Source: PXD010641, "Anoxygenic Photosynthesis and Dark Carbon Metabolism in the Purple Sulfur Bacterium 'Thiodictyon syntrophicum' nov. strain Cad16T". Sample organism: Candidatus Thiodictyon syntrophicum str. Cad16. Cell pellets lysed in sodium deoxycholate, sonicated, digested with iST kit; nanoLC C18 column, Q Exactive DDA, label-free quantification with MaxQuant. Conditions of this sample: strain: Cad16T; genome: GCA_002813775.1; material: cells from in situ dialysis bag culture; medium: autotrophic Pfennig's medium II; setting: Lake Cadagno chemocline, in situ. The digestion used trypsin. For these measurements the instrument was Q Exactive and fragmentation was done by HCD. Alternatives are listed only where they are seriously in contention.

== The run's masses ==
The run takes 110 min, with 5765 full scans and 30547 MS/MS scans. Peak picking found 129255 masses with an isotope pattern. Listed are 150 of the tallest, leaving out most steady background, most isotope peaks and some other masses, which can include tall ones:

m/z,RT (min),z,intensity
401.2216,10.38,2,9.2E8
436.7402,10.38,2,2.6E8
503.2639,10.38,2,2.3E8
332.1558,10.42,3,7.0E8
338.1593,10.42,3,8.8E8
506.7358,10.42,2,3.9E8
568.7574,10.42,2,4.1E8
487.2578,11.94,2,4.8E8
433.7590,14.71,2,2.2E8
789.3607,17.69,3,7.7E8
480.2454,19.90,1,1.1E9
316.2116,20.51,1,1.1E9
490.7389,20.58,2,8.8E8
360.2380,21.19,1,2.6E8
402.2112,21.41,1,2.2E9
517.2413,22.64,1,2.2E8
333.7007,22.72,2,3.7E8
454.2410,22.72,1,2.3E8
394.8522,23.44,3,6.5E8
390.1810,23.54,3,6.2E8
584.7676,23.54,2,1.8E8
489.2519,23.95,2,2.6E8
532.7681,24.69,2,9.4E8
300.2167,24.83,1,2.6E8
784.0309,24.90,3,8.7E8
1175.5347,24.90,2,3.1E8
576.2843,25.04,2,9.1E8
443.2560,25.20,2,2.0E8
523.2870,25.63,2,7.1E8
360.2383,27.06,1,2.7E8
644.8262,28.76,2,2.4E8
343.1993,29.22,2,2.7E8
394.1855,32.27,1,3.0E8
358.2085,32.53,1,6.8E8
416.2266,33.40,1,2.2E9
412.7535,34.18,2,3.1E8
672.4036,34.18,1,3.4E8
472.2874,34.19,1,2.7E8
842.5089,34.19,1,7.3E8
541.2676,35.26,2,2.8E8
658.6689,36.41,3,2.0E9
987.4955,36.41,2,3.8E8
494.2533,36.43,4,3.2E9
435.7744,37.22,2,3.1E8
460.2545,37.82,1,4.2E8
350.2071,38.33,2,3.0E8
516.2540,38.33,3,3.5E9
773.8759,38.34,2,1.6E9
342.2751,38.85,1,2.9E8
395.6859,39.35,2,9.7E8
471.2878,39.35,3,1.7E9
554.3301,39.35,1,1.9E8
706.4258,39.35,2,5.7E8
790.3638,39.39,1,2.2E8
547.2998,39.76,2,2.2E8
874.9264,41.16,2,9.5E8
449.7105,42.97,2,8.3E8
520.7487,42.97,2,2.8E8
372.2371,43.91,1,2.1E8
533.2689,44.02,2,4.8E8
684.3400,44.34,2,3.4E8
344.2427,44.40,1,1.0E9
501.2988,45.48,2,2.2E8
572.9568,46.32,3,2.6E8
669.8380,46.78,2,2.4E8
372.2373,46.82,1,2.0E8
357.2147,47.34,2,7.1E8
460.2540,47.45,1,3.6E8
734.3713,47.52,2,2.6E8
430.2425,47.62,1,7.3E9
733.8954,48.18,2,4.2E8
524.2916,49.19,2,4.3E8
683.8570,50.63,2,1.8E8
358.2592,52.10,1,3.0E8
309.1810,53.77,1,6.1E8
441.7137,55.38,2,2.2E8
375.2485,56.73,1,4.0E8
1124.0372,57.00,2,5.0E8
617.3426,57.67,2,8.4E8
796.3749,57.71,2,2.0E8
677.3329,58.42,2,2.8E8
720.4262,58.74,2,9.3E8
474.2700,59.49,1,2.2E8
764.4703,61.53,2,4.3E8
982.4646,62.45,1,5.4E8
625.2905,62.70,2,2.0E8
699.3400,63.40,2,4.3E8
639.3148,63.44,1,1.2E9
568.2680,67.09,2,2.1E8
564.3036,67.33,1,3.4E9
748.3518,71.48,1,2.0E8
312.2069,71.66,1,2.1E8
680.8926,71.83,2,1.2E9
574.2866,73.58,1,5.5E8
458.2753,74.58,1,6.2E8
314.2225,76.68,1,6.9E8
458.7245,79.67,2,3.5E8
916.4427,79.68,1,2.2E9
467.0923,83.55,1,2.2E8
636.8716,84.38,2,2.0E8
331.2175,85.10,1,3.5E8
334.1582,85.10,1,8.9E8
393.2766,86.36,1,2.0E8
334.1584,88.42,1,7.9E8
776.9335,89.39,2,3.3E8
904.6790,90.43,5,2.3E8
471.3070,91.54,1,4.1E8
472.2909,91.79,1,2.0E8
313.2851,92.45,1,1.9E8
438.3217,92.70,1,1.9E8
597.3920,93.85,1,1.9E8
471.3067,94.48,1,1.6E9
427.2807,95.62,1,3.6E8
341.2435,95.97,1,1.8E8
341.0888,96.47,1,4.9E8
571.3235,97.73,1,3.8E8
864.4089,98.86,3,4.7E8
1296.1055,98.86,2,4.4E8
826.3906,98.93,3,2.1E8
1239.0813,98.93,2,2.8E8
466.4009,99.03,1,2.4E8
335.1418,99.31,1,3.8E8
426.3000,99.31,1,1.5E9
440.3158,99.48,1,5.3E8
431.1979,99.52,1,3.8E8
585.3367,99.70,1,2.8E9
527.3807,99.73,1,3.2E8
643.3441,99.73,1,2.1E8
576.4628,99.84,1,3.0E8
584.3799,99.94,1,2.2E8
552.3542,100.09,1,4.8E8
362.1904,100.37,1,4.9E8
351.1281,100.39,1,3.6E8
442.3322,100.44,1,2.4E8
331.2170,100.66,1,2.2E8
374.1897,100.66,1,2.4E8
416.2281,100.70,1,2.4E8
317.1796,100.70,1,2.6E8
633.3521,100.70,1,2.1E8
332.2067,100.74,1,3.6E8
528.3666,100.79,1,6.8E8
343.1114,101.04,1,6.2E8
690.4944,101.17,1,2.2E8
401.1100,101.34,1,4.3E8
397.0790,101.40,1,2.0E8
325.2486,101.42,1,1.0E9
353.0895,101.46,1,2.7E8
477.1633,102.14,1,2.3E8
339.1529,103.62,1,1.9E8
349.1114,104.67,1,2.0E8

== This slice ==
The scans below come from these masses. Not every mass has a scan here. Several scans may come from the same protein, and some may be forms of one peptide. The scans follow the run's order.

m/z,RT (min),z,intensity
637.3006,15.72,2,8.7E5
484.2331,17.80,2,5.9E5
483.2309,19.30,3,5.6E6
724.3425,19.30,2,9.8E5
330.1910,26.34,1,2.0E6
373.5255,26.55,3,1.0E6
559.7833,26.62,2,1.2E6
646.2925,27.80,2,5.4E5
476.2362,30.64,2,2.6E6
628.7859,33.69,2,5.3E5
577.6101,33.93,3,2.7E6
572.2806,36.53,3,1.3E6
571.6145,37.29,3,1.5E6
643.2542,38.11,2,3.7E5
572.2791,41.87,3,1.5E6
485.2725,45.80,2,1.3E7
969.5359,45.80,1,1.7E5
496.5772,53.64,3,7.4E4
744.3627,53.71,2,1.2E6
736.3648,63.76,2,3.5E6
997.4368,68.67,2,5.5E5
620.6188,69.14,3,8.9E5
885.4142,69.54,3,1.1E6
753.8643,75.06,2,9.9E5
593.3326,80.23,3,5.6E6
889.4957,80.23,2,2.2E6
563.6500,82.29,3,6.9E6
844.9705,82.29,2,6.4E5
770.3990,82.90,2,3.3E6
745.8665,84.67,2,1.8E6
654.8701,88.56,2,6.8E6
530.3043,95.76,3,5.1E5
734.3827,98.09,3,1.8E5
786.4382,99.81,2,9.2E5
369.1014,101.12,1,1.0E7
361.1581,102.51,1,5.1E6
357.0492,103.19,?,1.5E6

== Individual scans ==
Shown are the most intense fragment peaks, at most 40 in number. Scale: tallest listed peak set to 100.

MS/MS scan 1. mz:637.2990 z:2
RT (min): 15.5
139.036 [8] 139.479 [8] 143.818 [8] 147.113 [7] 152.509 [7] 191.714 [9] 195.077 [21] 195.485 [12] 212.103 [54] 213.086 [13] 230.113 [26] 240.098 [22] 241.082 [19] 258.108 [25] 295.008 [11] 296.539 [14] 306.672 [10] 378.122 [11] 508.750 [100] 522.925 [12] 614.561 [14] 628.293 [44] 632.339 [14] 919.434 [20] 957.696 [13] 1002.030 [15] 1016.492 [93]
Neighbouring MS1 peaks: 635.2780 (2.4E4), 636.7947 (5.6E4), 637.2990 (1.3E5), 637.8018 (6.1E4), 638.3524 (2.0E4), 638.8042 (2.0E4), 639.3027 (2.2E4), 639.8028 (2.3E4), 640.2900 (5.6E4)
Top hit: QEPGSEEEIQK
Certainty: 90%
Other contenders: none in contention
Labelled peaks:
y1 147.113
a2 230.113
b2-18 240.098
b2-17 241.082
b2 258.108
y9^2 508.750
precursor-18^2 628.293
y8 919.434
y9 1016.492

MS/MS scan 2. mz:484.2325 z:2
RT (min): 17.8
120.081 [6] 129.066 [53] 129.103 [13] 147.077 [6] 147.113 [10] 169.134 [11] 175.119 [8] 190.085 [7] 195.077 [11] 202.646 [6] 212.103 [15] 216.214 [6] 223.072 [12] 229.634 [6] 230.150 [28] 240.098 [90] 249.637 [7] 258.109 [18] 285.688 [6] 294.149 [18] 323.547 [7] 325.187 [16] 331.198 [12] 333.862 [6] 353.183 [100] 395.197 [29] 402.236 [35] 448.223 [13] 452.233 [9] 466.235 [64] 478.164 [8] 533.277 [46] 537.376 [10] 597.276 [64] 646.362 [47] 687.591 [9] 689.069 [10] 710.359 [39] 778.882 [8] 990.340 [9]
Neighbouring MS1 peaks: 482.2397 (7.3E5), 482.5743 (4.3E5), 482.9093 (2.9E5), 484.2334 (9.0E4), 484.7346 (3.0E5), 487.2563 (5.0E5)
Top hit: EQLMATM[+15.9949]K
Certainty: 99%
Other contenders: none in contention
Labelled peaks:
y1-18 129.103
y1 147.113
y2-64 230.150
b2-18 240.098
b2 258.109
y2 294.149
y3-64 331.198
b3-18 353.183
y3 395.197
y4-64 402.236
y4-18 448.223
precursor-64^2 452.233
y4 466.235
y5-64 533.277
y5 597.276
y6-64 646.362
y6 710.359

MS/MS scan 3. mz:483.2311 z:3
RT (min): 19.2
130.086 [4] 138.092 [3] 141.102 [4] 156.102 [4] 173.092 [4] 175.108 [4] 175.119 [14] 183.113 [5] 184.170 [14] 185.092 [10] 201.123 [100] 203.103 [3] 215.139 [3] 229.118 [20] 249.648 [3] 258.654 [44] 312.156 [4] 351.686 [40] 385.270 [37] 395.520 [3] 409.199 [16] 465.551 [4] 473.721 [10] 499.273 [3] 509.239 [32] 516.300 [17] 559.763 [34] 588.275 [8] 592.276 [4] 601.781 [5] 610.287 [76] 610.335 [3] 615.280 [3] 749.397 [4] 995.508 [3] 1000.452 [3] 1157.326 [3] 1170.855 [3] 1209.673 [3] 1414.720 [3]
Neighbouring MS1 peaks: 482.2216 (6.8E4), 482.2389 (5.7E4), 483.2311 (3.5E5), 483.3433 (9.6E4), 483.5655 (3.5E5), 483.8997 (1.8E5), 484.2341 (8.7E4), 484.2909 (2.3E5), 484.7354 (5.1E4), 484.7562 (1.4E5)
Top hit: DLTTAEDADQGRR
Certainty: 99%
Other contenders: none in contention
Labelled peaks:
TA internal 173.092
TT-28 internal 175.108
y1 175.119
TT-18 internal 185.092
a2 201.123
TT internal 203.103
LT internal 215.139
b2 229.118
y4^2 258.654
b3-18 312.156
y6^2 351.686
y7^2 409.199
y8^2 473.721
y4-17 499.273
y9^2 509.239
y4 516.300
y10^2 559.763
y11^2 610.287
y9-17 1000.452

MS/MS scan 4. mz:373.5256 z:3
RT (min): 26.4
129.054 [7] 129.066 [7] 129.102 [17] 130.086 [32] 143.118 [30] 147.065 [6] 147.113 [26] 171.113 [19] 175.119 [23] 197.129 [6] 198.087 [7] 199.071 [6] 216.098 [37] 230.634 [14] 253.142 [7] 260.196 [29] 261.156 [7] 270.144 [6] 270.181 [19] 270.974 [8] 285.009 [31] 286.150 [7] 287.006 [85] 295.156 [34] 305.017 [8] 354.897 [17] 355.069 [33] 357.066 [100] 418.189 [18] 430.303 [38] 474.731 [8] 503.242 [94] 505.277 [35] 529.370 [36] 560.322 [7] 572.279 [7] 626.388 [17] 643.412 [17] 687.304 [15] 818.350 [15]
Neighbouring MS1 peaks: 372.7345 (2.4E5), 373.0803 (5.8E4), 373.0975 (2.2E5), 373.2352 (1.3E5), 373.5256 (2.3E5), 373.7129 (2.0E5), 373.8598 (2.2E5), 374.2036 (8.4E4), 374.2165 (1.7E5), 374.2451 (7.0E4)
Top hit: IGIMDEERR
Certainty: 99%
Other contenders: none in contention
Labelled peaks:
a2 143.118
b2 171.113
y1 175.119
y3^2 230.634
y4-18^2 286.150
y4^2 295.156
y6^2 418.189
y7^2 474.731
y8^2 503.242
y4-17 572.279
y5-17 687.304
y6-17 818.350

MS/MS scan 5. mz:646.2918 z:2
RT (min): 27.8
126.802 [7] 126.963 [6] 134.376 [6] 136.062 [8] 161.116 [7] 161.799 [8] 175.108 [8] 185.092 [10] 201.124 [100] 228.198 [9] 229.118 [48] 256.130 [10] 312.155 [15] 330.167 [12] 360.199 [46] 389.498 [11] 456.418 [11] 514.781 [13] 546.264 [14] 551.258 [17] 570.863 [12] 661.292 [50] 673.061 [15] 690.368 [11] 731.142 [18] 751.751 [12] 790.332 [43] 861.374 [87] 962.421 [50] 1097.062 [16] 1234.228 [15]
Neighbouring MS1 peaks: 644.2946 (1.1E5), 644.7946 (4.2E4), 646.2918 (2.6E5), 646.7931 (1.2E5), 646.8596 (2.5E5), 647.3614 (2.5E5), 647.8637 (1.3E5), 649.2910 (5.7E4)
Top hit: DLTTAEDADQGR
Certainty: 99%
Other contenders: none in contention
Labelled peaks:
a2 201.124
b2 229.118
b3-18 312.155
b3 330.167
y3 360.199
y5 546.264
y6 661.292
y7 790.332
y8 861.374
y9 962.421

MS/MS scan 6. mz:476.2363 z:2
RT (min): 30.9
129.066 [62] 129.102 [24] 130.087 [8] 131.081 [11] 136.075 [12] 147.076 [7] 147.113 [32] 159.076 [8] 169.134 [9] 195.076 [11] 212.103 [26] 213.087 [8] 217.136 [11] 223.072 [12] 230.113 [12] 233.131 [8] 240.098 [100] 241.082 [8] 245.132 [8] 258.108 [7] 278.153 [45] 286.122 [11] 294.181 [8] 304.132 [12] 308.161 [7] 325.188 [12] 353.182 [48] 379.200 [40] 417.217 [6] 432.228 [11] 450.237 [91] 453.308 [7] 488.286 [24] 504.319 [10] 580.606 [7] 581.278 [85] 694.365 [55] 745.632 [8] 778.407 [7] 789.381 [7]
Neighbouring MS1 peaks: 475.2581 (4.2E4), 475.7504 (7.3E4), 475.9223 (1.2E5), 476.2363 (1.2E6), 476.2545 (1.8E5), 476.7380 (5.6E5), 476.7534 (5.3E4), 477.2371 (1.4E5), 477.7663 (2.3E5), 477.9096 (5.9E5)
Compared with scan 2, the neutral mass is about 15.99 Da lighter. Shared peaks include that scan's b2 and y1. Shifted by that mass: that scan's y2 to 278.153, y3 to 379.200, y4 to 450.237, y5 to 581.278, y6 to 694.365.
Top hit: EQLMATMK
Certainty: 99%
Other contenders: none in contention
Labelled peaks:
y1-18 129.102
y1-17 130.087
y1 147.113
LM-28 internal 217.136
a2 230.113
b2-18 240.098
b2-17 241.082
LM internal 245.132
b2 258.108
y2 278.153
MAT-18 internal 286.122
MAT internal 304.132
b3-18 353.182
y3 379.200
LMAT internal 417.217
y4-18 432.228
y4 450.237
y5 581.278
y6 694.365

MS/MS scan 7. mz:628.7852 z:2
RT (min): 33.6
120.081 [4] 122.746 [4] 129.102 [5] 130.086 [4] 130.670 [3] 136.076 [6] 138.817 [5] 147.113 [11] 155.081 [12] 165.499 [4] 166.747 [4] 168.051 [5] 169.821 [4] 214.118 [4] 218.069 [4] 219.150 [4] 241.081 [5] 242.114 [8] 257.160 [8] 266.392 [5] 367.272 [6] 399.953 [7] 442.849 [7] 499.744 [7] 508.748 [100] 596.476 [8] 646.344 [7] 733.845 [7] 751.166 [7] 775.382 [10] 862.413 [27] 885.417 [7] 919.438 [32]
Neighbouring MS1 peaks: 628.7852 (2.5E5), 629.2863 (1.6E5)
Compared with scan 1, the neutral mass is about 17.03 Da lighter. The peaks in common include that scan's y1, y8 and y9^2. Moved by the same mass: that scan's b2 to 241.081.
Top hit: [-17.0265]-QEPGSEEEIQK
Certainty: 99%
Other contenders: none in contention
Labelled peaks:
y1-18 129.102
y1-17 130.086
y1 147.113
PG internal 155.081
b2 241.081
PGS internal 242.114
y2-18 257.160
y9-18^2 499.744
y9^2 508.748
y5 646.344
y6 775.382
y7 862.413
y8 919.438

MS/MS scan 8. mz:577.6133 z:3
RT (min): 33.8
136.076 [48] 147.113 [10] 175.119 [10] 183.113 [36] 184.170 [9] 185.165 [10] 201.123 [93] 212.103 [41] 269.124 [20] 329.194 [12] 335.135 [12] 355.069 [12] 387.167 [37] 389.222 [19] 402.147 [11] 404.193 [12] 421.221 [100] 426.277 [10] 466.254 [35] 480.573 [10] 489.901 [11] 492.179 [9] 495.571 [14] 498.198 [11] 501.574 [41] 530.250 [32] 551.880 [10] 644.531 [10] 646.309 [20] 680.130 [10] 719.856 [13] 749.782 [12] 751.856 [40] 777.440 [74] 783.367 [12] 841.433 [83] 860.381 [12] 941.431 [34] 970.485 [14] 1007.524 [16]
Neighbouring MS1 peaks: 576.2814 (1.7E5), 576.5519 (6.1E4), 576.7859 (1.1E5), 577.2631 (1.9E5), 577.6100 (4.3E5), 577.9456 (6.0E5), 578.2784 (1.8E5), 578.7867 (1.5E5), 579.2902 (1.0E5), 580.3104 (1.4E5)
Top hit: EVPNGYTEPTLHAM[+15.9949]R
Certainty: 90%
Other contenders: none in contention
Labelled peaks:
immonium Y 136.076
y1 175.119
a2 201.123
PN internal 212.103
PNG internal 269.124
y3-64 329.194
NGY internal 335.135
y7-64^2 389.222
y7^2 421.221
y4-64 466.254
y13^3 501.574
y4 530.250
y11^2 646.309
y13-64^2 719.856
y13^2 751.856
y7-64 777.440
y7 841.433
y8 970.485
y9-64 1007.524

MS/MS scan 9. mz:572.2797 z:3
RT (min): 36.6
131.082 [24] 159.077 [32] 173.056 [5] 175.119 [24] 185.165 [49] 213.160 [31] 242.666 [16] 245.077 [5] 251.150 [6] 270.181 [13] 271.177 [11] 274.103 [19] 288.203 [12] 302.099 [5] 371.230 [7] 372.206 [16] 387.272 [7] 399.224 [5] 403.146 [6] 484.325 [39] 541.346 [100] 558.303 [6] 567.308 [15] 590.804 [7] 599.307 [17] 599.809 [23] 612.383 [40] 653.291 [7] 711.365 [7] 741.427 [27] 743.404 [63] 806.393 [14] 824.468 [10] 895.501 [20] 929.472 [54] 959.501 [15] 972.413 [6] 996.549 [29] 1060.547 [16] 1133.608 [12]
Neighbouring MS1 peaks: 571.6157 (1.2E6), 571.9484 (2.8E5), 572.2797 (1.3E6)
Top hit: TGDEIHTAM[+15.9949]EAGPVLR isolated at M+2
Certainty: 90%
Other contenders: none in contention
Labelled peaks:
a2 131.082
b2 159.077
GD internal 173.056
y1 175.119
VL-28 internal 185.165
VL internal 213.160
y4^2 242.666
DE internal 245.077
IH internal 251.150
y5^2 271.177
b3 274.103
y2 288.203
GDE internal 302.099
y3 387.272
b4 403.146
y4 484.325
y5 541.346
y11-64^2 567.308
y11^2 599.307
y11^2 M+1 599.809
y6 612.383
b6 653.291
y13-18^2 711.365
y7 741.427
y15^2 806.393
y8-64 824.468
y9-64 895.501
y9 959.501
b9 972.413
y10-64 996.549
y10 1060.547
y11-64 1133.608

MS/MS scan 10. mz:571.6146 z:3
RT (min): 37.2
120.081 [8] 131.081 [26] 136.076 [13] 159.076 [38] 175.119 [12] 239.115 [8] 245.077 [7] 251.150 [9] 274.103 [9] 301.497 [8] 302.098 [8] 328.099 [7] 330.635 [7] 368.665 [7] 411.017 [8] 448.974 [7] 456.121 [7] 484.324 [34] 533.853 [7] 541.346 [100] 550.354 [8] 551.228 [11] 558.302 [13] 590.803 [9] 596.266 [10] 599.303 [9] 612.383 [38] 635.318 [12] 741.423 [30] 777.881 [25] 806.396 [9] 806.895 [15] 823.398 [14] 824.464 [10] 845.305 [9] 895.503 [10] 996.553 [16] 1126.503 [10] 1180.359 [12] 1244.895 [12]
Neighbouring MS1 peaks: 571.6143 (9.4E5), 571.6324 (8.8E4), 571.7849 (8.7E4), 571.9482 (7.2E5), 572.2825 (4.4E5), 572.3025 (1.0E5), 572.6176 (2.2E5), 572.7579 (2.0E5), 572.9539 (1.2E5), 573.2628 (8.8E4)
Top hit: TGDEIHTAM[+15.9949]EAGPVLR
Certainty: 99%
Other contenders: none in contention
Labelled peaks:
a2 131.081
b2 159.076
y1 175.119
HT internal 239.115
DE internal 245.077
IH internal 251.150
b3 274.103
GDE internal 302.098
b7-18^2 368.665
y4 484.324
y5 541.346
b10^2 551.228
y11^2 599.303
y6 612.383
y7 741.423
y14^2 777.881
y15^2 806.396
y15^2 M+1 806.895
y8-64 824.464
y9-64 895.503
y10-64 996.553

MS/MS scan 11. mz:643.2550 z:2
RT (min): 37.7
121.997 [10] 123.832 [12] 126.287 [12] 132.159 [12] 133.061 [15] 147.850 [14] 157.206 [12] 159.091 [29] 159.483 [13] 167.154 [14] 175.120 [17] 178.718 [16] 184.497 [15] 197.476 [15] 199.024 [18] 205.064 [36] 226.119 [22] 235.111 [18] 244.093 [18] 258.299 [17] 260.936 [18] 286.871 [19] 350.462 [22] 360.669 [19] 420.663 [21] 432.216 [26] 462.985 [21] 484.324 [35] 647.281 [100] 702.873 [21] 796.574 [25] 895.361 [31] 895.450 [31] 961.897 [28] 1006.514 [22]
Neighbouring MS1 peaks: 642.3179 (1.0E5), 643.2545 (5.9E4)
Top hit: GM[+15.9949]WTM[+15.9949]PDEMR
Certainty: 70%
Other contenders: none in contention
Labelled peaks:
immonium W 159.091
y1 175.120
b2 205.064
y5 647.281
y7 895.361

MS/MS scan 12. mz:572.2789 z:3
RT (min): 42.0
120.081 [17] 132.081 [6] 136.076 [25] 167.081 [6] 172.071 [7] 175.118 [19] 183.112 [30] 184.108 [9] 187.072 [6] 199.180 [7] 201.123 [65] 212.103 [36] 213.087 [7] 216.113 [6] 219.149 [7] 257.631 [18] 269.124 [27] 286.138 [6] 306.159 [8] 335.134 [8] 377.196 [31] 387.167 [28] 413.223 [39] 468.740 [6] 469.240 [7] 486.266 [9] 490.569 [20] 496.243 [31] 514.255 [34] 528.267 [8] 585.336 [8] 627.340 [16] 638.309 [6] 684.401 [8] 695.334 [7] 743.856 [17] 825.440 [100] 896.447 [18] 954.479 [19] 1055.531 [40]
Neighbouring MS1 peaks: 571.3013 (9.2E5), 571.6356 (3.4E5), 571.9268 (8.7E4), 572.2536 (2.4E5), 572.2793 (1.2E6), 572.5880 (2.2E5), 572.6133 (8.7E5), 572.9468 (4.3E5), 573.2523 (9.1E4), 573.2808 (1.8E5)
Against scan 8, this peptide measures about 16.00 Da lighter. Recurring here: that scan's y1. Shifted by that mass, divided by the ion's charge: that scan's y4 to 514.255, y7 to 825.440, y7^2 to 413.223, y8 to 954.479, y11^2 to 638.309.
Top hit: EVPNGYTEPTLHAMR
Certainty: 99%
Other contenders: none in contention
Labelled peaks:
immonium Y 136.076
NG internal 172.071
y1 175.118
PN-28 internal 184.108
a2 201.123
PN internal 212.103
y4^2 257.631
PNG internal 269.124
y2 306.159
NGY internal 335.134
y3 377.196
y7^2 413.223
y8-18^2 468.740
y8-18^2 M+1 469.240
y4-18 496.243
y4 514.255
y9^2 528.267
y5 627.340
y11^2 638.309
y12^2 695.334
y13^2 743.856
y7 825.440
y8 954.479
y9 1055.531

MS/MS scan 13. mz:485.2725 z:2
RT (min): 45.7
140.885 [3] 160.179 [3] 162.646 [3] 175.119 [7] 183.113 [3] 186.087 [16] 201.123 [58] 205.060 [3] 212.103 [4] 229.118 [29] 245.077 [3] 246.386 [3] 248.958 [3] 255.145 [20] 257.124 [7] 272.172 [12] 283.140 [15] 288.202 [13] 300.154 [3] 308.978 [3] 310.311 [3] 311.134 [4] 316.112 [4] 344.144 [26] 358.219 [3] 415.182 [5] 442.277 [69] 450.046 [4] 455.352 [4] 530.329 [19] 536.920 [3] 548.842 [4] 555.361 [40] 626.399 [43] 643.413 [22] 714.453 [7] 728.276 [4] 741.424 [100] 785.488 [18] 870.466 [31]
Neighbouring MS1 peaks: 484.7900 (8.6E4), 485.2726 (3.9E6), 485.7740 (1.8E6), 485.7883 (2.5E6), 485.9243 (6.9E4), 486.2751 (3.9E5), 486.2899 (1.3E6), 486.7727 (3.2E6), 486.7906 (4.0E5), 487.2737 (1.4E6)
Top hit: VEDALGLPR
Certainty: 99%
Other contenders: none in contention
Labelled peaks:
y1 175.119
a2 201.123
b2 229.118
ED internal 245.077
y2-17 255.145
y2 272.172
DAL internal 300.154
EDA internal 316.112
b3 344.144
b4 415.182
y4 442.277
y5 555.361
y6 626.399
y7 741.424
y8 870.466

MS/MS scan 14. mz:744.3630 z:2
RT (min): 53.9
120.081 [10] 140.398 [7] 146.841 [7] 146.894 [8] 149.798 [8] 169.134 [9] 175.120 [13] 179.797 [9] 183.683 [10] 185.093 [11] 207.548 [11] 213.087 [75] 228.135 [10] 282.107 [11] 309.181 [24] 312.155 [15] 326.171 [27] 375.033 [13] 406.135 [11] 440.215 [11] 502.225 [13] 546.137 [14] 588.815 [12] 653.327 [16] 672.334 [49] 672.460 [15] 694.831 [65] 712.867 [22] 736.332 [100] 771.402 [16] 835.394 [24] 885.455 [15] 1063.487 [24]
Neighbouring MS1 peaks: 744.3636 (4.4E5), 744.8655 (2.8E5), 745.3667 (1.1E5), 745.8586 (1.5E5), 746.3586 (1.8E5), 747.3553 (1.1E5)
Top hit: VPDLNNVGLM[+15.9949]EDR
Certainty: 99%
Other contenders: none in contention
Labelled peaks:
a2 169.134
y1 175.120
b3 312.155
PDL internal 326.171
PDLN internal 440.215
y4-64 502.225
b6 653.327
y6-64 672.334
y12^2 694.831
y6 736.332
y7-64 771.402
y7 835.394
y9 1063.487

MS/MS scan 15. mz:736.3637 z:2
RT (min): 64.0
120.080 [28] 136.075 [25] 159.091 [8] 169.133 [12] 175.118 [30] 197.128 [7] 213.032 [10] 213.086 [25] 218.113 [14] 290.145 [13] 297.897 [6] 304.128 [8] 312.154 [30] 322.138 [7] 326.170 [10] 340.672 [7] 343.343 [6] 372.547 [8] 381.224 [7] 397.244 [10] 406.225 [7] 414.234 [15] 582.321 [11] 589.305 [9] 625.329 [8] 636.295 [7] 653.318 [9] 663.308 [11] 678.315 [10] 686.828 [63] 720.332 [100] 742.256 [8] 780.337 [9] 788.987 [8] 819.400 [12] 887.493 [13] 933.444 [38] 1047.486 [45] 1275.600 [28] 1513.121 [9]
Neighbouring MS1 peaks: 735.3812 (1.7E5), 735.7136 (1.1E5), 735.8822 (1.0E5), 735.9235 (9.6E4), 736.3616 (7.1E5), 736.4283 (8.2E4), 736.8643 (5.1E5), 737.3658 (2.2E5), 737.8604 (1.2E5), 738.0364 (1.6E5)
Against scan 14, this peptide measures about 16.00 Da lighter. The peaks in common include that scan's b3, b6 and y1. Moved by the same mass, divided by the ion's charge: that scan's y6 to 720.332, y7 to 819.400, y9 to 1047.486, y12^2 to 686.828.
Top hit: VPDLNNVGLMEDR
Certainty: 99%
Other contenders: none in contention
Labelled peaks:
a2 169.133
y1 175.118
b2 197.128
PD internal 213.086
y2 290.145
b3 312.154
PDL internal 326.170
a6 625.329
b6-17 636.295
b6 653.318
y5 663.308
y12-17^2 678.315
y12^2 686.828
y6 720.332
y7 819.400
y8 933.444
y9 1047.486
y11 1275.600

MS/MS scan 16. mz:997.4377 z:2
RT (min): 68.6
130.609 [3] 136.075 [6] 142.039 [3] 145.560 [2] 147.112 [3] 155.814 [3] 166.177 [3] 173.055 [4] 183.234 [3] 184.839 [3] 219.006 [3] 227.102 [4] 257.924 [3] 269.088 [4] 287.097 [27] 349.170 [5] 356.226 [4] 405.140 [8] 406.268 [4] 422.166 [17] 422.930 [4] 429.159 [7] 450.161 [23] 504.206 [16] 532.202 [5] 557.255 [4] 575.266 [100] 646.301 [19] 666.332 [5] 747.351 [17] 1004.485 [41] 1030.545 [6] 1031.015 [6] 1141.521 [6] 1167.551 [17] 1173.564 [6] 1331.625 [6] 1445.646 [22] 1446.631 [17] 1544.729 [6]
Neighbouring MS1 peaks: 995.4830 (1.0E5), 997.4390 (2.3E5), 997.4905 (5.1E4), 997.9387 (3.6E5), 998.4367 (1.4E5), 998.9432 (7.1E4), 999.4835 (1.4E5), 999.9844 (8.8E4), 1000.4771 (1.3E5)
Top hit: DGNYVDYYGSITAPESDK
Certainty: 99%
Other contenders: none in contention
Labelled peaks:
immonium Y 136.075
y1 147.112
b2 173.055
PE internal 227.102
b3-18 269.088
b3 287.097
y3 349.170
a4 422.166
PESD internal 429.159
b4 450.161
b5-17 532.202
y5-18 557.255
y5 575.266
y6 646.301
y7 747.351
y10 1004.485
y11 1167.551
y13 1445.646

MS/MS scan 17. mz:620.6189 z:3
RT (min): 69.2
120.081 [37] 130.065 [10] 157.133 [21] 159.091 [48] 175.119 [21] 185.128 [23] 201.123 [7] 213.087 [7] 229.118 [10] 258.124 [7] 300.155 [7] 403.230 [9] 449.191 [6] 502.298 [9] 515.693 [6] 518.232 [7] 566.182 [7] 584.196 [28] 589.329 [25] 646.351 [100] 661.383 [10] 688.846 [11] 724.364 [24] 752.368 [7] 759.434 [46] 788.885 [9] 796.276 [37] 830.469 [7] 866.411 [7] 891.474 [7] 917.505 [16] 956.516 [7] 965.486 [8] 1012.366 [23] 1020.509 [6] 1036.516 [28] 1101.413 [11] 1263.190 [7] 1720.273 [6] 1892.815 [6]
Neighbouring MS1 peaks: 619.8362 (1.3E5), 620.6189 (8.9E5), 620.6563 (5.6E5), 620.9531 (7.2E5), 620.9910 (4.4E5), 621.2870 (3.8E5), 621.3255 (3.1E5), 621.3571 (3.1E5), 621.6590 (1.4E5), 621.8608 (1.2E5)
Top hit: HDDDTPDFSALGSVVER
Certainty: 99%
Other contenders: none in contention
Labelled peaks:
immonium F 120.081
AL-28 internal 157.133
y1 175.119
AL internal 185.128
VE-28 internal 201.123
PD internal 213.087
VE internal 229.118
y3 403.230
y4 502.298
b9^2 515.693
b5-18 566.182
b5 584.196
y5 589.329
y6 646.351
y7 759.434
b7 796.276
y8 830.469
y9 917.505
b9-18 1012.366
b10 1101.413

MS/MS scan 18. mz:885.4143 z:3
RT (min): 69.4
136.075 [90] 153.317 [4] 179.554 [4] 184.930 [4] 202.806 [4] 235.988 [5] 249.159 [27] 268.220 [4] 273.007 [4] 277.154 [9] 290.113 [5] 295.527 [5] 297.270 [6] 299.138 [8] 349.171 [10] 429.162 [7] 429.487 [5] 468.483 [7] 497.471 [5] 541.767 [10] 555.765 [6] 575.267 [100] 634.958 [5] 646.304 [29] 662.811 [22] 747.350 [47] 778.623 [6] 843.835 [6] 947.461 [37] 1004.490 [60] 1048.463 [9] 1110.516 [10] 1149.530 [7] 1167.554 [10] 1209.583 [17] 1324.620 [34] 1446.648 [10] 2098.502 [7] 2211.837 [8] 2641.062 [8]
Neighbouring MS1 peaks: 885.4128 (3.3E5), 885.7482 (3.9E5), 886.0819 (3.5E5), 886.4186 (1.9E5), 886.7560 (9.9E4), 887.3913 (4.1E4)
Compared with scan 16, this peptide measures about 660.36 Da heavier. The peaks in common include scan 16's y3, y5, y6, y7, y10 and y11. Shifted by that mass: that scan's b3 to 947.461 (b8 here), b4 to 1110.516 (b9 here).
Top hit: YLIDRDGNYVDYYGSITAPESDK
Certainty: 99%
Other contenders: none in contention
Labelled peaks:
immonium Y 136.075
a2 249.159
b2 277.154
y3 349.171
PESD internal 429.162
b9^2 555.765
y5 575.267
y6 646.304
b11^2 662.811
y7 747.350
b8 947.461
y10 1004.490
b9 1110.516
y11-18 1149.530
y11 1167.554
b10 1209.583
b11 1324.620

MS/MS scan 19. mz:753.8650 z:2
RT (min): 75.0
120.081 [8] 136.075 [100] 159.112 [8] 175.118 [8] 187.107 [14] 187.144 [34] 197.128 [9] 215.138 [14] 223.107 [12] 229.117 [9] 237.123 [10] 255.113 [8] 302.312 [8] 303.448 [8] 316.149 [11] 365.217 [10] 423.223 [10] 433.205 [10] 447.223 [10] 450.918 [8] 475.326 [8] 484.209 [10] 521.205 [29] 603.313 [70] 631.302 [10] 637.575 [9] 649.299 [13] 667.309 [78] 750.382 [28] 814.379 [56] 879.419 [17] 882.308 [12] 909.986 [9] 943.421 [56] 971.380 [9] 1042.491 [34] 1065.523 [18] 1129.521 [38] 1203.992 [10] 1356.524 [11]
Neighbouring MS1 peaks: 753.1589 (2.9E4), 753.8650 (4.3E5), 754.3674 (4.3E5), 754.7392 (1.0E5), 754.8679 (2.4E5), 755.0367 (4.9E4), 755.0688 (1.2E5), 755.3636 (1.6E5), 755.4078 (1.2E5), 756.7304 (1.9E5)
Top hit: LTYSVEFPM[+15.9949]FEK
Certainty: 99%
Other contenders: none in contention
Labelled peaks:
immonium F 120.081
immonium Y 136.075
SV-28 internal 159.112
SV internal 187.107
a2 187.144
b2-18 197.128
b2 215.138
VE internal 229.117
SVE internal 316.149
y3 423.223
b4-18 447.223
EFPM[+15.9949] internal 521.205
y5-64 603.313
y5-18 649.299
y5 667.309
y6-64 750.382
y6 814.379
y7-64 879.419
y7 943.421
y8 1042.491
y9-64 1065.523
y9 1129.521

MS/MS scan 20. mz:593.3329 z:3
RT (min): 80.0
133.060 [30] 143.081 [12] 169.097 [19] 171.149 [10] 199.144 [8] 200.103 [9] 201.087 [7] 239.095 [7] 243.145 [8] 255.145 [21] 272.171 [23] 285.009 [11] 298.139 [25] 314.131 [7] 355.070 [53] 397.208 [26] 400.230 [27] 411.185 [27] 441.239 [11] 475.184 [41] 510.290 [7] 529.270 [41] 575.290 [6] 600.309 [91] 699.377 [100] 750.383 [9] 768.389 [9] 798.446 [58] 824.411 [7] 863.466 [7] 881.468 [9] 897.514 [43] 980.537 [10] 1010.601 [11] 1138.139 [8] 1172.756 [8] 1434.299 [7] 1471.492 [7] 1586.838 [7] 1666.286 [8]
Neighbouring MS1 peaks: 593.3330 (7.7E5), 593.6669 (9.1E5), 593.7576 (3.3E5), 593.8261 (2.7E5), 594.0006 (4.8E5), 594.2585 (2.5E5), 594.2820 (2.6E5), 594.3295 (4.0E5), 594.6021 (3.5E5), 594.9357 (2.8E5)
Top hit: AAGATPAEVLVVVAEQPR
Certainty: 99%
Other contenders: none in contention
Labelled peaks:
b2 143.081
PA internal 169.097
VV-28 internal 171.149
VV internal 199.144
b3 200.103
AE internal 201.087
y2-17 255.145
y2 272.171
PAE internal 298.139
PAEV internal 397.208
y3 400.230
PAEVL internal 510.290
y4 529.270
y5 600.309
y6 699.377
b9-18 750.383
b9 768.389
y7 798.446
b10-18 863.466
b10 881.468
y8 897.514
b11 980.537
y9 1010.601
b17-17 1586.838

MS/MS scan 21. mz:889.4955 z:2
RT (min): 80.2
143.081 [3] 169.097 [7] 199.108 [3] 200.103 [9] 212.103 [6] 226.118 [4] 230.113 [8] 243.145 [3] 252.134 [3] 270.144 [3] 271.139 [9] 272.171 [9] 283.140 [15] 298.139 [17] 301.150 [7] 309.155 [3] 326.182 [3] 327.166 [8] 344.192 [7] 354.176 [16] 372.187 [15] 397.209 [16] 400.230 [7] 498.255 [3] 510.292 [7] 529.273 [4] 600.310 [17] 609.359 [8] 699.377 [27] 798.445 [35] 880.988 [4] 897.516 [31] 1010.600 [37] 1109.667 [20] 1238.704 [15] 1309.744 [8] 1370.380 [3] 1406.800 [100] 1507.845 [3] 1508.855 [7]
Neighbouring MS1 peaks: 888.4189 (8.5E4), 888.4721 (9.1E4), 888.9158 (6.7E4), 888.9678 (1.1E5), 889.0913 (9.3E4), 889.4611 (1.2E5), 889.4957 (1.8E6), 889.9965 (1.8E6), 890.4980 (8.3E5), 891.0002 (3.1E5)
The same neutral mass as scan 20, in a different charge state and at about the same time. Shared peaks include scan 20's y2, y3, y4, y5, y6, y7, y8 and y9.
Top hit: AAGATPAEVLVVVAEQPR
Certainty: 99%
Other contenders: none in contention
Labelled peaks:
b2 143.081
PA internal 169.097
TP internal 199.108
b3 200.103
GAT-18 internal 212.103
QP internal 226.118
GAT internal 230.113
a4 243.145
ATP-18 internal 252.134
ATP internal 270.144
b4 271.139
y2 272.171
PAE internal 298.139
AGAT internal 301.150
GATP internal 327.166
a5 344.192
b5-18 354.176
b5 372.187
PAEV internal 397.209
y3 400.230
PAEVL internal 510.292
y4 529.273
y5 600.310
PAEVLV internal 609.359
y6 699.377
y7 798.445
precursor-17^2 880.988
y8 897.516
y9 1010.600
y10 1109.667
y11 1238.704
y12 1309.744
y13 1406.800
y14 1507.845

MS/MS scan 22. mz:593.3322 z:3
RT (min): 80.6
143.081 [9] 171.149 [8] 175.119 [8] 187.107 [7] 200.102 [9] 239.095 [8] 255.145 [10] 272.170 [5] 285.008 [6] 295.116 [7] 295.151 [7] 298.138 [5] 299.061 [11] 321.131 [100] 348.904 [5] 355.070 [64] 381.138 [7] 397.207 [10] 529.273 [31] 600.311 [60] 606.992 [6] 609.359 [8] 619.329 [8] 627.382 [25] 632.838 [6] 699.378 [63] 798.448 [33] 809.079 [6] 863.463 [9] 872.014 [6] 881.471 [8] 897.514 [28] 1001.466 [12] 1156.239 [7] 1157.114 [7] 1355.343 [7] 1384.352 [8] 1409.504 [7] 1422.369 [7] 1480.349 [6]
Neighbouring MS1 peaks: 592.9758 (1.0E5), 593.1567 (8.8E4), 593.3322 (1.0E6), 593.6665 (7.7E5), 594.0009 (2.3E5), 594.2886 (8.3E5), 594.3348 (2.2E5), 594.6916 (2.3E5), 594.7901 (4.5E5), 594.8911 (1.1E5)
Same neutral mass as scan 21, at another charge and at about the same time. Recurring here: scan 21's b2, b3, y2, y4, y5, y6, y7 and y8.
Top hit: AAGATPAEVLVVVAEQPR
Certainty: 99%
Other contenders: none in contention
Labelled peaks:
b2 143.081
y1 175.119
b3 200.102
y2-17 255.145
y2 272.170
PAE internal 298.138
PAEV internal 397.207
y4 529.273
y5 600.311
PAEVLV internal 609.359
y6 699.378
y7 798.448
b10-18 863.463
b10 881.471
y8 897.514

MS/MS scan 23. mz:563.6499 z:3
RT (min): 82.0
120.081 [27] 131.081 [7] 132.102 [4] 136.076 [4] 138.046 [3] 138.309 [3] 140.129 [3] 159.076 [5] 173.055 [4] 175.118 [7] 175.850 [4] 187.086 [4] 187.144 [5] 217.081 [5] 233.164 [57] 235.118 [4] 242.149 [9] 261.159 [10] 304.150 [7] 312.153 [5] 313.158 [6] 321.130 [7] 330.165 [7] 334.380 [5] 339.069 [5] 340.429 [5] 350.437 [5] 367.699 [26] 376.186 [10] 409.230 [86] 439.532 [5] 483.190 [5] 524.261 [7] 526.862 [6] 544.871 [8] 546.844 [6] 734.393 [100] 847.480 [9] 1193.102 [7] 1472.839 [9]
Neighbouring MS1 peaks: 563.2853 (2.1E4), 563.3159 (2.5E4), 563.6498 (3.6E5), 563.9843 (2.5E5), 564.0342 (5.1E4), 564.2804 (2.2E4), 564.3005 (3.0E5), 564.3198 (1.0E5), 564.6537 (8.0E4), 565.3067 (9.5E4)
Top hit: ASLDTILQIPLDPHR
Certainty: 90%
Other contenders: none in contention
Labelled peaks:
a2 131.081
b2 159.076
y1 175.118
DT internal 217.081
PH internal 235.118
LQ internal 242.149
LDT-18 internal 312.153
LDT internal 330.165
y6^2 367.699
y3 409.230
y4 524.261
y6 734.393
y7 847.480

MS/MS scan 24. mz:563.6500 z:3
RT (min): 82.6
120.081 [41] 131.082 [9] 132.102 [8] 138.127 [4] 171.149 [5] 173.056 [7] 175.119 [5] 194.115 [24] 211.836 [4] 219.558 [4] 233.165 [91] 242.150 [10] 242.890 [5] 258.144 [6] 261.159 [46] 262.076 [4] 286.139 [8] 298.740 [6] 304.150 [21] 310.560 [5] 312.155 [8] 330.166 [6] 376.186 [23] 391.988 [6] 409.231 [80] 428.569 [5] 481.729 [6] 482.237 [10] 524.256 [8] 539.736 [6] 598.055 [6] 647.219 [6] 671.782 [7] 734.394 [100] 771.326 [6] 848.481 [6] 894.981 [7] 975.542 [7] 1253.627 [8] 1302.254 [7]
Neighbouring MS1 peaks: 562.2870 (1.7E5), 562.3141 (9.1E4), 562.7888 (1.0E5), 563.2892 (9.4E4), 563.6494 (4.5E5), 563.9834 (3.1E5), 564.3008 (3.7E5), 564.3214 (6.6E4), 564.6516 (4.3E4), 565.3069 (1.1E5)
Same precursor as scan 23. Recurring here: scan 23's y1, y3, y4 and y6.
Top hit: ASLDTILQIPLDPHR
Certainty: 90%
Other contenders: none in contention
Labelled peaks:
a2 131.082
y1 175.119
LDT-18 internal 312.155
LDT internal 330.166
y3 409.231
y4 524.256
y6 734.394
y8 975.542

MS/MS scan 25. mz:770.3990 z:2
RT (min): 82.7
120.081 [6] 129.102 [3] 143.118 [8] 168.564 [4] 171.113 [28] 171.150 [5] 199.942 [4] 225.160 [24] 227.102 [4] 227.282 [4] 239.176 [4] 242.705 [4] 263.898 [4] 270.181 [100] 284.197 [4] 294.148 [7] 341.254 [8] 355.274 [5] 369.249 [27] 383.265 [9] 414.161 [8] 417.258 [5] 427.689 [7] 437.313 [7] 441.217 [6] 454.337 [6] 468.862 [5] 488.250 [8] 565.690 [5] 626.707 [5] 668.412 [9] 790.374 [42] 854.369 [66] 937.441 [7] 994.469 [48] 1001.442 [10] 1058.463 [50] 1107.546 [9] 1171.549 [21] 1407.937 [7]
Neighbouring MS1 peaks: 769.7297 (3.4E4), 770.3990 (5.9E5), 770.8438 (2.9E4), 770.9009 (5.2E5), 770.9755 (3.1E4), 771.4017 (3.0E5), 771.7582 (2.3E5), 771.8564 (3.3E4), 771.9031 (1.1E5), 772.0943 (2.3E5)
Top hit: GLVVLGFPSNDFM[+15.9949]K
Certainty: 99%
Other contenders: none in contention
Labelled peaks:
immonium F 120.081
y1-18 129.102
a2 143.118
b2 171.113
b3 270.181
y2 294.148
a4 341.254
b4 369.249
PSND internal 414.161
y7^2 427.689
y3 441.217
b7-18 668.412
y7-64 790.374
y7 854.369
y8-64 937.441
y9-64 994.469
y8 1001.442
y9 1058.463
y10-64 1107.546
y10 1171.549

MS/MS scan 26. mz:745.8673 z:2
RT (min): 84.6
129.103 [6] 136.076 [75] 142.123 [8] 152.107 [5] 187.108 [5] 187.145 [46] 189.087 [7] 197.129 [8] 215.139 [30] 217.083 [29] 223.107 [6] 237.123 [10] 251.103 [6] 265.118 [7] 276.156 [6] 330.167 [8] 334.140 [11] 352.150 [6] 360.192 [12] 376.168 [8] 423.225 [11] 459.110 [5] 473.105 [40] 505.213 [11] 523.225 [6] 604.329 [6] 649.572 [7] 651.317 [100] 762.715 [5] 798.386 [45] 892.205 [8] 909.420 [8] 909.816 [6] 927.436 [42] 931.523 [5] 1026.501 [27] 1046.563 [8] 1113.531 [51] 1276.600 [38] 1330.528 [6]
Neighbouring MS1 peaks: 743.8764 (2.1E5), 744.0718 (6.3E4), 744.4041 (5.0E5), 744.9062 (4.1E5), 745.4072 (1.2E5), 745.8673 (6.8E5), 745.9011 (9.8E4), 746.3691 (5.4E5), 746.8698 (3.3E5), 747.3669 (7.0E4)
Compared with scan 19, this peptide measures about 16.00 Da lighter. Shared peaks include that scan's b2 and y3. Moved by the same mass: that scan's y5 to 651.317, y6 to 798.386, y7 to 927.436, y8 to 1026.501, y9 to 1113.531.
Top hit: LTYSVEFPMFEK
Certainty: 99%
Other contenders: none in contention
Labelled peaks:
y1-18 129.103
immonium Y 136.076
SV internal 187.108
a2 187.145
b2-18 197.129
b2 215.139
YS-28 internal 223.107
TY-28 internal 237.123
YS internal 251.103
TY internal 265.118
y2 276.156
TYS-18 internal 334.140
TYS internal 352.150
b3-18 360.192
FPM internal 376.168
y3 423.225
EFPM internal 505.213
y5 651.317
y6 798.386
y7-18 909.420
y7 927.436
y8 1026.501
y9 1113.531
y10 1276.600

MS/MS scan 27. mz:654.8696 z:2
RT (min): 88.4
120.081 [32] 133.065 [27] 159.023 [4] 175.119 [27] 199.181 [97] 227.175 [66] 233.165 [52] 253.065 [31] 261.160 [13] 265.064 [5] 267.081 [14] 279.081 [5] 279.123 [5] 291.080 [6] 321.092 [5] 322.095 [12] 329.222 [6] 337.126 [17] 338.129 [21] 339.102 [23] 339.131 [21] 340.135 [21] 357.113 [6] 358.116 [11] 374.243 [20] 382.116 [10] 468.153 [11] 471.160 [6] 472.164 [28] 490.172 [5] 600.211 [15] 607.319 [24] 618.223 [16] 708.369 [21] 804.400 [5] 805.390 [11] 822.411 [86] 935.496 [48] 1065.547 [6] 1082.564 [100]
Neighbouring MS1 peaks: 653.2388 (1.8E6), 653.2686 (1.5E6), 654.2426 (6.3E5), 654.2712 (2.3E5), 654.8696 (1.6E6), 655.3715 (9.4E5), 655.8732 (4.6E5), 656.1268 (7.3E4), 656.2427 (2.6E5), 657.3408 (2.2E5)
Top hit: LIFINTGFLDR
Certainty: 99%
Other contenders: none in contention
Labelled peaks:
immonium F 120.081
y1 175.119
a2 199.181
b2 227.175
IF-28 internal 233.165
IF internal 261.160
b3 374.243
y5 607.319
y6 708.369
y7-18 804.400
y7-17 805.390
y7 822.411
y8 935.496
y9 1082.564

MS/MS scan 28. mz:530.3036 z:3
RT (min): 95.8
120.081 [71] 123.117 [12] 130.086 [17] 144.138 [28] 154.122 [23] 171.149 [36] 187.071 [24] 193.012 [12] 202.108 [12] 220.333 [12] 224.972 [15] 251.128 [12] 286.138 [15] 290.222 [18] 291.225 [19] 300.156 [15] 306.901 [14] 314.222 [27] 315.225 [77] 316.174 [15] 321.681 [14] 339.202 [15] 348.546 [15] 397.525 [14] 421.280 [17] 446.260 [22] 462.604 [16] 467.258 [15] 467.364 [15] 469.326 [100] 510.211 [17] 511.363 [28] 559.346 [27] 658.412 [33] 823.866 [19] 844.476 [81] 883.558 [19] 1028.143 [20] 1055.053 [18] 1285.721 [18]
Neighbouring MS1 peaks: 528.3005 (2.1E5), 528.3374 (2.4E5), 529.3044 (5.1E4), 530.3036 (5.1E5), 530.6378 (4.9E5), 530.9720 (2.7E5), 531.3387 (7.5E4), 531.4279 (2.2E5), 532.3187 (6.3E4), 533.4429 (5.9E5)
Top hit: QLAATFIGEVLDLAK
Certainty: 90%
Other contenders: none in contention
Labelled peaks:
immonium F 120.081
y1-17 130.086
GEV internal 286.138
IGE internal 300.156
y4 446.260
b5-18 467.258
y5 559.346
y6 658.412
y8 844.476

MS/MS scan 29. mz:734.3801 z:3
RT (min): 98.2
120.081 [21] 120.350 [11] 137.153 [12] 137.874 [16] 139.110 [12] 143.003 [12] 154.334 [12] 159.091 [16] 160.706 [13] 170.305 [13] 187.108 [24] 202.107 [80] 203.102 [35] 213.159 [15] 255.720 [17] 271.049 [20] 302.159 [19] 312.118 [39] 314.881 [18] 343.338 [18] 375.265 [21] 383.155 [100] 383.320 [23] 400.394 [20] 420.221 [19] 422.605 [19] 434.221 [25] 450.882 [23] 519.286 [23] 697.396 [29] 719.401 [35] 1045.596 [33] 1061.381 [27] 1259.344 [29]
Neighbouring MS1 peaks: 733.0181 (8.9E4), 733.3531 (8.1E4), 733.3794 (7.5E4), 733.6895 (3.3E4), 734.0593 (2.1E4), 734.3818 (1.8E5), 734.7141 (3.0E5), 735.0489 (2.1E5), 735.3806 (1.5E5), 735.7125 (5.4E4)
Top hit: [-17.0265]-QAEAFEAAQNLGLGVSLVSTGR
Certainty: 90%
Other contenders: none in contention
Labelled peaks:
immonium F 120.081
b3 312.118
b4 383.155
y4 420.221
y5 519.286
y7 719.401
y11 1045.596

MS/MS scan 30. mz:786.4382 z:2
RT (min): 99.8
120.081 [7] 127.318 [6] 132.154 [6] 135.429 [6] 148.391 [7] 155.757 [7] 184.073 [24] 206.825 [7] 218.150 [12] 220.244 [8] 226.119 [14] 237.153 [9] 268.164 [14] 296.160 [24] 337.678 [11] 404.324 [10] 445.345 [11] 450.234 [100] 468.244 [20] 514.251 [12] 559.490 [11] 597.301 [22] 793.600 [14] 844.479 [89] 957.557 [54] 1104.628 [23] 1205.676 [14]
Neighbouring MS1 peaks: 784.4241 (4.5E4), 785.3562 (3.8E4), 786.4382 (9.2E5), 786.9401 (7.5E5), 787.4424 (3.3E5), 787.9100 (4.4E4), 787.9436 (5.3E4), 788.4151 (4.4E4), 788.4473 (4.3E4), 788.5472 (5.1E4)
Top hit: [-17.0265]-QLAATFIGEVLDLAK
Certainty: 90%
Other contenders: none in contention
Labelled peaks:
immonium F 120.081
y2 218.150
a3 268.164
b3 296.160
b5-18 450.234
b5 468.244
b6-18 597.301
y8 844.479
y9 957.557
y10 1104.628
y11 1205.676

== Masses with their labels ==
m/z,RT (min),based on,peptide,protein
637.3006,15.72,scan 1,QEPGSEEEIQK,Glutathione peroxidase (A0A2K8U7Y0)
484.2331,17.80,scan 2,EQLMATM[+15.9949]K,glcB
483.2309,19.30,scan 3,DLTTAEDADQGRR,Uncharacterized protein (A0A2K8UJ24)
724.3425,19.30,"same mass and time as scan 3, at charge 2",DLTTAEDADQGRR,Uncharacterized protein (A0A2K8UJ24)
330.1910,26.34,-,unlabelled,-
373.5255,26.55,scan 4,IGIMDEERR,glcB
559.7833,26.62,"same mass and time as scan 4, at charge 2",IGIMDEERR,glcB
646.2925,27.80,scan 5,DLTTAEDADQGR,Uncharacterized protein (A0A2K8UJ24)
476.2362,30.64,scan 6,EQLMATMK,glcB
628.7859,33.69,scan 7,[-17.0265]-QEPGSEEEIQK,Glutathione peroxidase (A0A2K8U7Y0)
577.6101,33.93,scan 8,EVPNGYTEPTLHAM[+15.9949]R,glcB
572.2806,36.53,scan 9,TGDEIHTAM[+15.9949]EAGPVLR isolated at M+2,glcB
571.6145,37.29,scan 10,TGDEIHTAM[+15.9949]EAGPVLR,glcB
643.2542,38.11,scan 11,GM[+15.9949]WTM[+15.9949]PDEMR (uncertain),"glcB, if the peptide is right"
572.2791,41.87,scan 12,EVPNGYTEPTLHAMR,glcB
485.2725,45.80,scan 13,VEDALGLPR,glcB
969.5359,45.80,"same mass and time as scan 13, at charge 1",VEDALGLPR,glcB
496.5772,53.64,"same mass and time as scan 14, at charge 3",VPDLNNVGLM[+15.9949]EDR,glcB
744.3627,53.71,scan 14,VPDLNNVGLM[+15.9949]EDR,glcB
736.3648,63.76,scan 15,VPDLNNVGLMEDR,glcB
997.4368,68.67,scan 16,DGNYVDYYGSITAPESDK,Glutathione peroxidase (A0A2K8U7Y0)
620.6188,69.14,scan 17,HDDDTPDFSALGSVVER,Uncharacterized protein (A0A2K8UB85)
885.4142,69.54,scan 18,YLIDRDGNYVDYYGSITAPESDK,Glutathione peroxidase (A0A2K8U7Y0)
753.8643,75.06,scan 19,LTYSVEFPM[+15.9949]FEK,Glutathione peroxidase (A0A2K8U7Y0)
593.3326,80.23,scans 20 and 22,AAGATPAEVLVVVAEQPR,Uncharacterized protein (A0A2K8UJ24)
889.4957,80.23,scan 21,AAGATPAEVLVVVAEQPR,Uncharacterized protein (A0A2K8UJ24)
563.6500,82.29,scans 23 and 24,ASLDTILQIPLDPHR,glcB
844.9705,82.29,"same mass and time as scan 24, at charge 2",ASLDTILQIPLDPHR,glcB
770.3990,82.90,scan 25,GLVVLGFPSNDFM[+15.9949]K,Glutathione peroxidase (A0A2K8U7Y0)
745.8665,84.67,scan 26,LTYSVEFPMFEK,Glutathione peroxidase (A0A2K8U7Y0)
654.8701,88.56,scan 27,LIFINTGFLDR,glcB
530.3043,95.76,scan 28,QLAATFIGEVLDLAK,Uncharacterized protein (A0A2K8UB85)
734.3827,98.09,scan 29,[-17.0265]-QAEAFEAAQNLGLGVSLVSTGR,Uncharacterized protein (A0A2K8UB85)
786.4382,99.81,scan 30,[-17.0265]-QLAATFIGEVLDLAK,Uncharacterized protein (A0A2K8UB85)
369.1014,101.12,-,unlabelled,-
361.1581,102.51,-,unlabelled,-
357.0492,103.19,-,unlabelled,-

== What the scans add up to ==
- Scans 1, 7, 16, 18, 19, 25 and 26: 5 peptides of Glutathione peroxidase (THSYN_12240, A0A2K8U7Y0, Candidatus Thiodictyon). These scans cover residues 85-109, 113-124 and 154-176 of its 185 residues.
- Scans 2, 4, 6, 8, 9, 10, 12, 13, 14, 15, 23, 24 and 27: 8 peptides of Malate synthase G (glcB, A0A2K8U9G9, Candidatus Thiodictyon). These scans cover residues 414-422, 427-435, 451-477, 572-586, 621-633, 655-662 and 702-716 of its 723 residues. Scan 11 may belong here too.
- Scans 3, 5, 20, 21 and 22: 3 peptides of Uncharacterized protein (THSYN_31600, A0A2K8UJ24, Candidatus Thiodictyon). These scans cover residues 15-27 and 94-111 of its 115 residues.
- Scans 17, 28, 29 and 30: 3 peptides of Uncharacterized protein (THSYN_18870, A0A2K8UB85, Candidatus Thiodictyon). These scans cover residues 24-38, 131-147 and 155-176 of its 178 residues.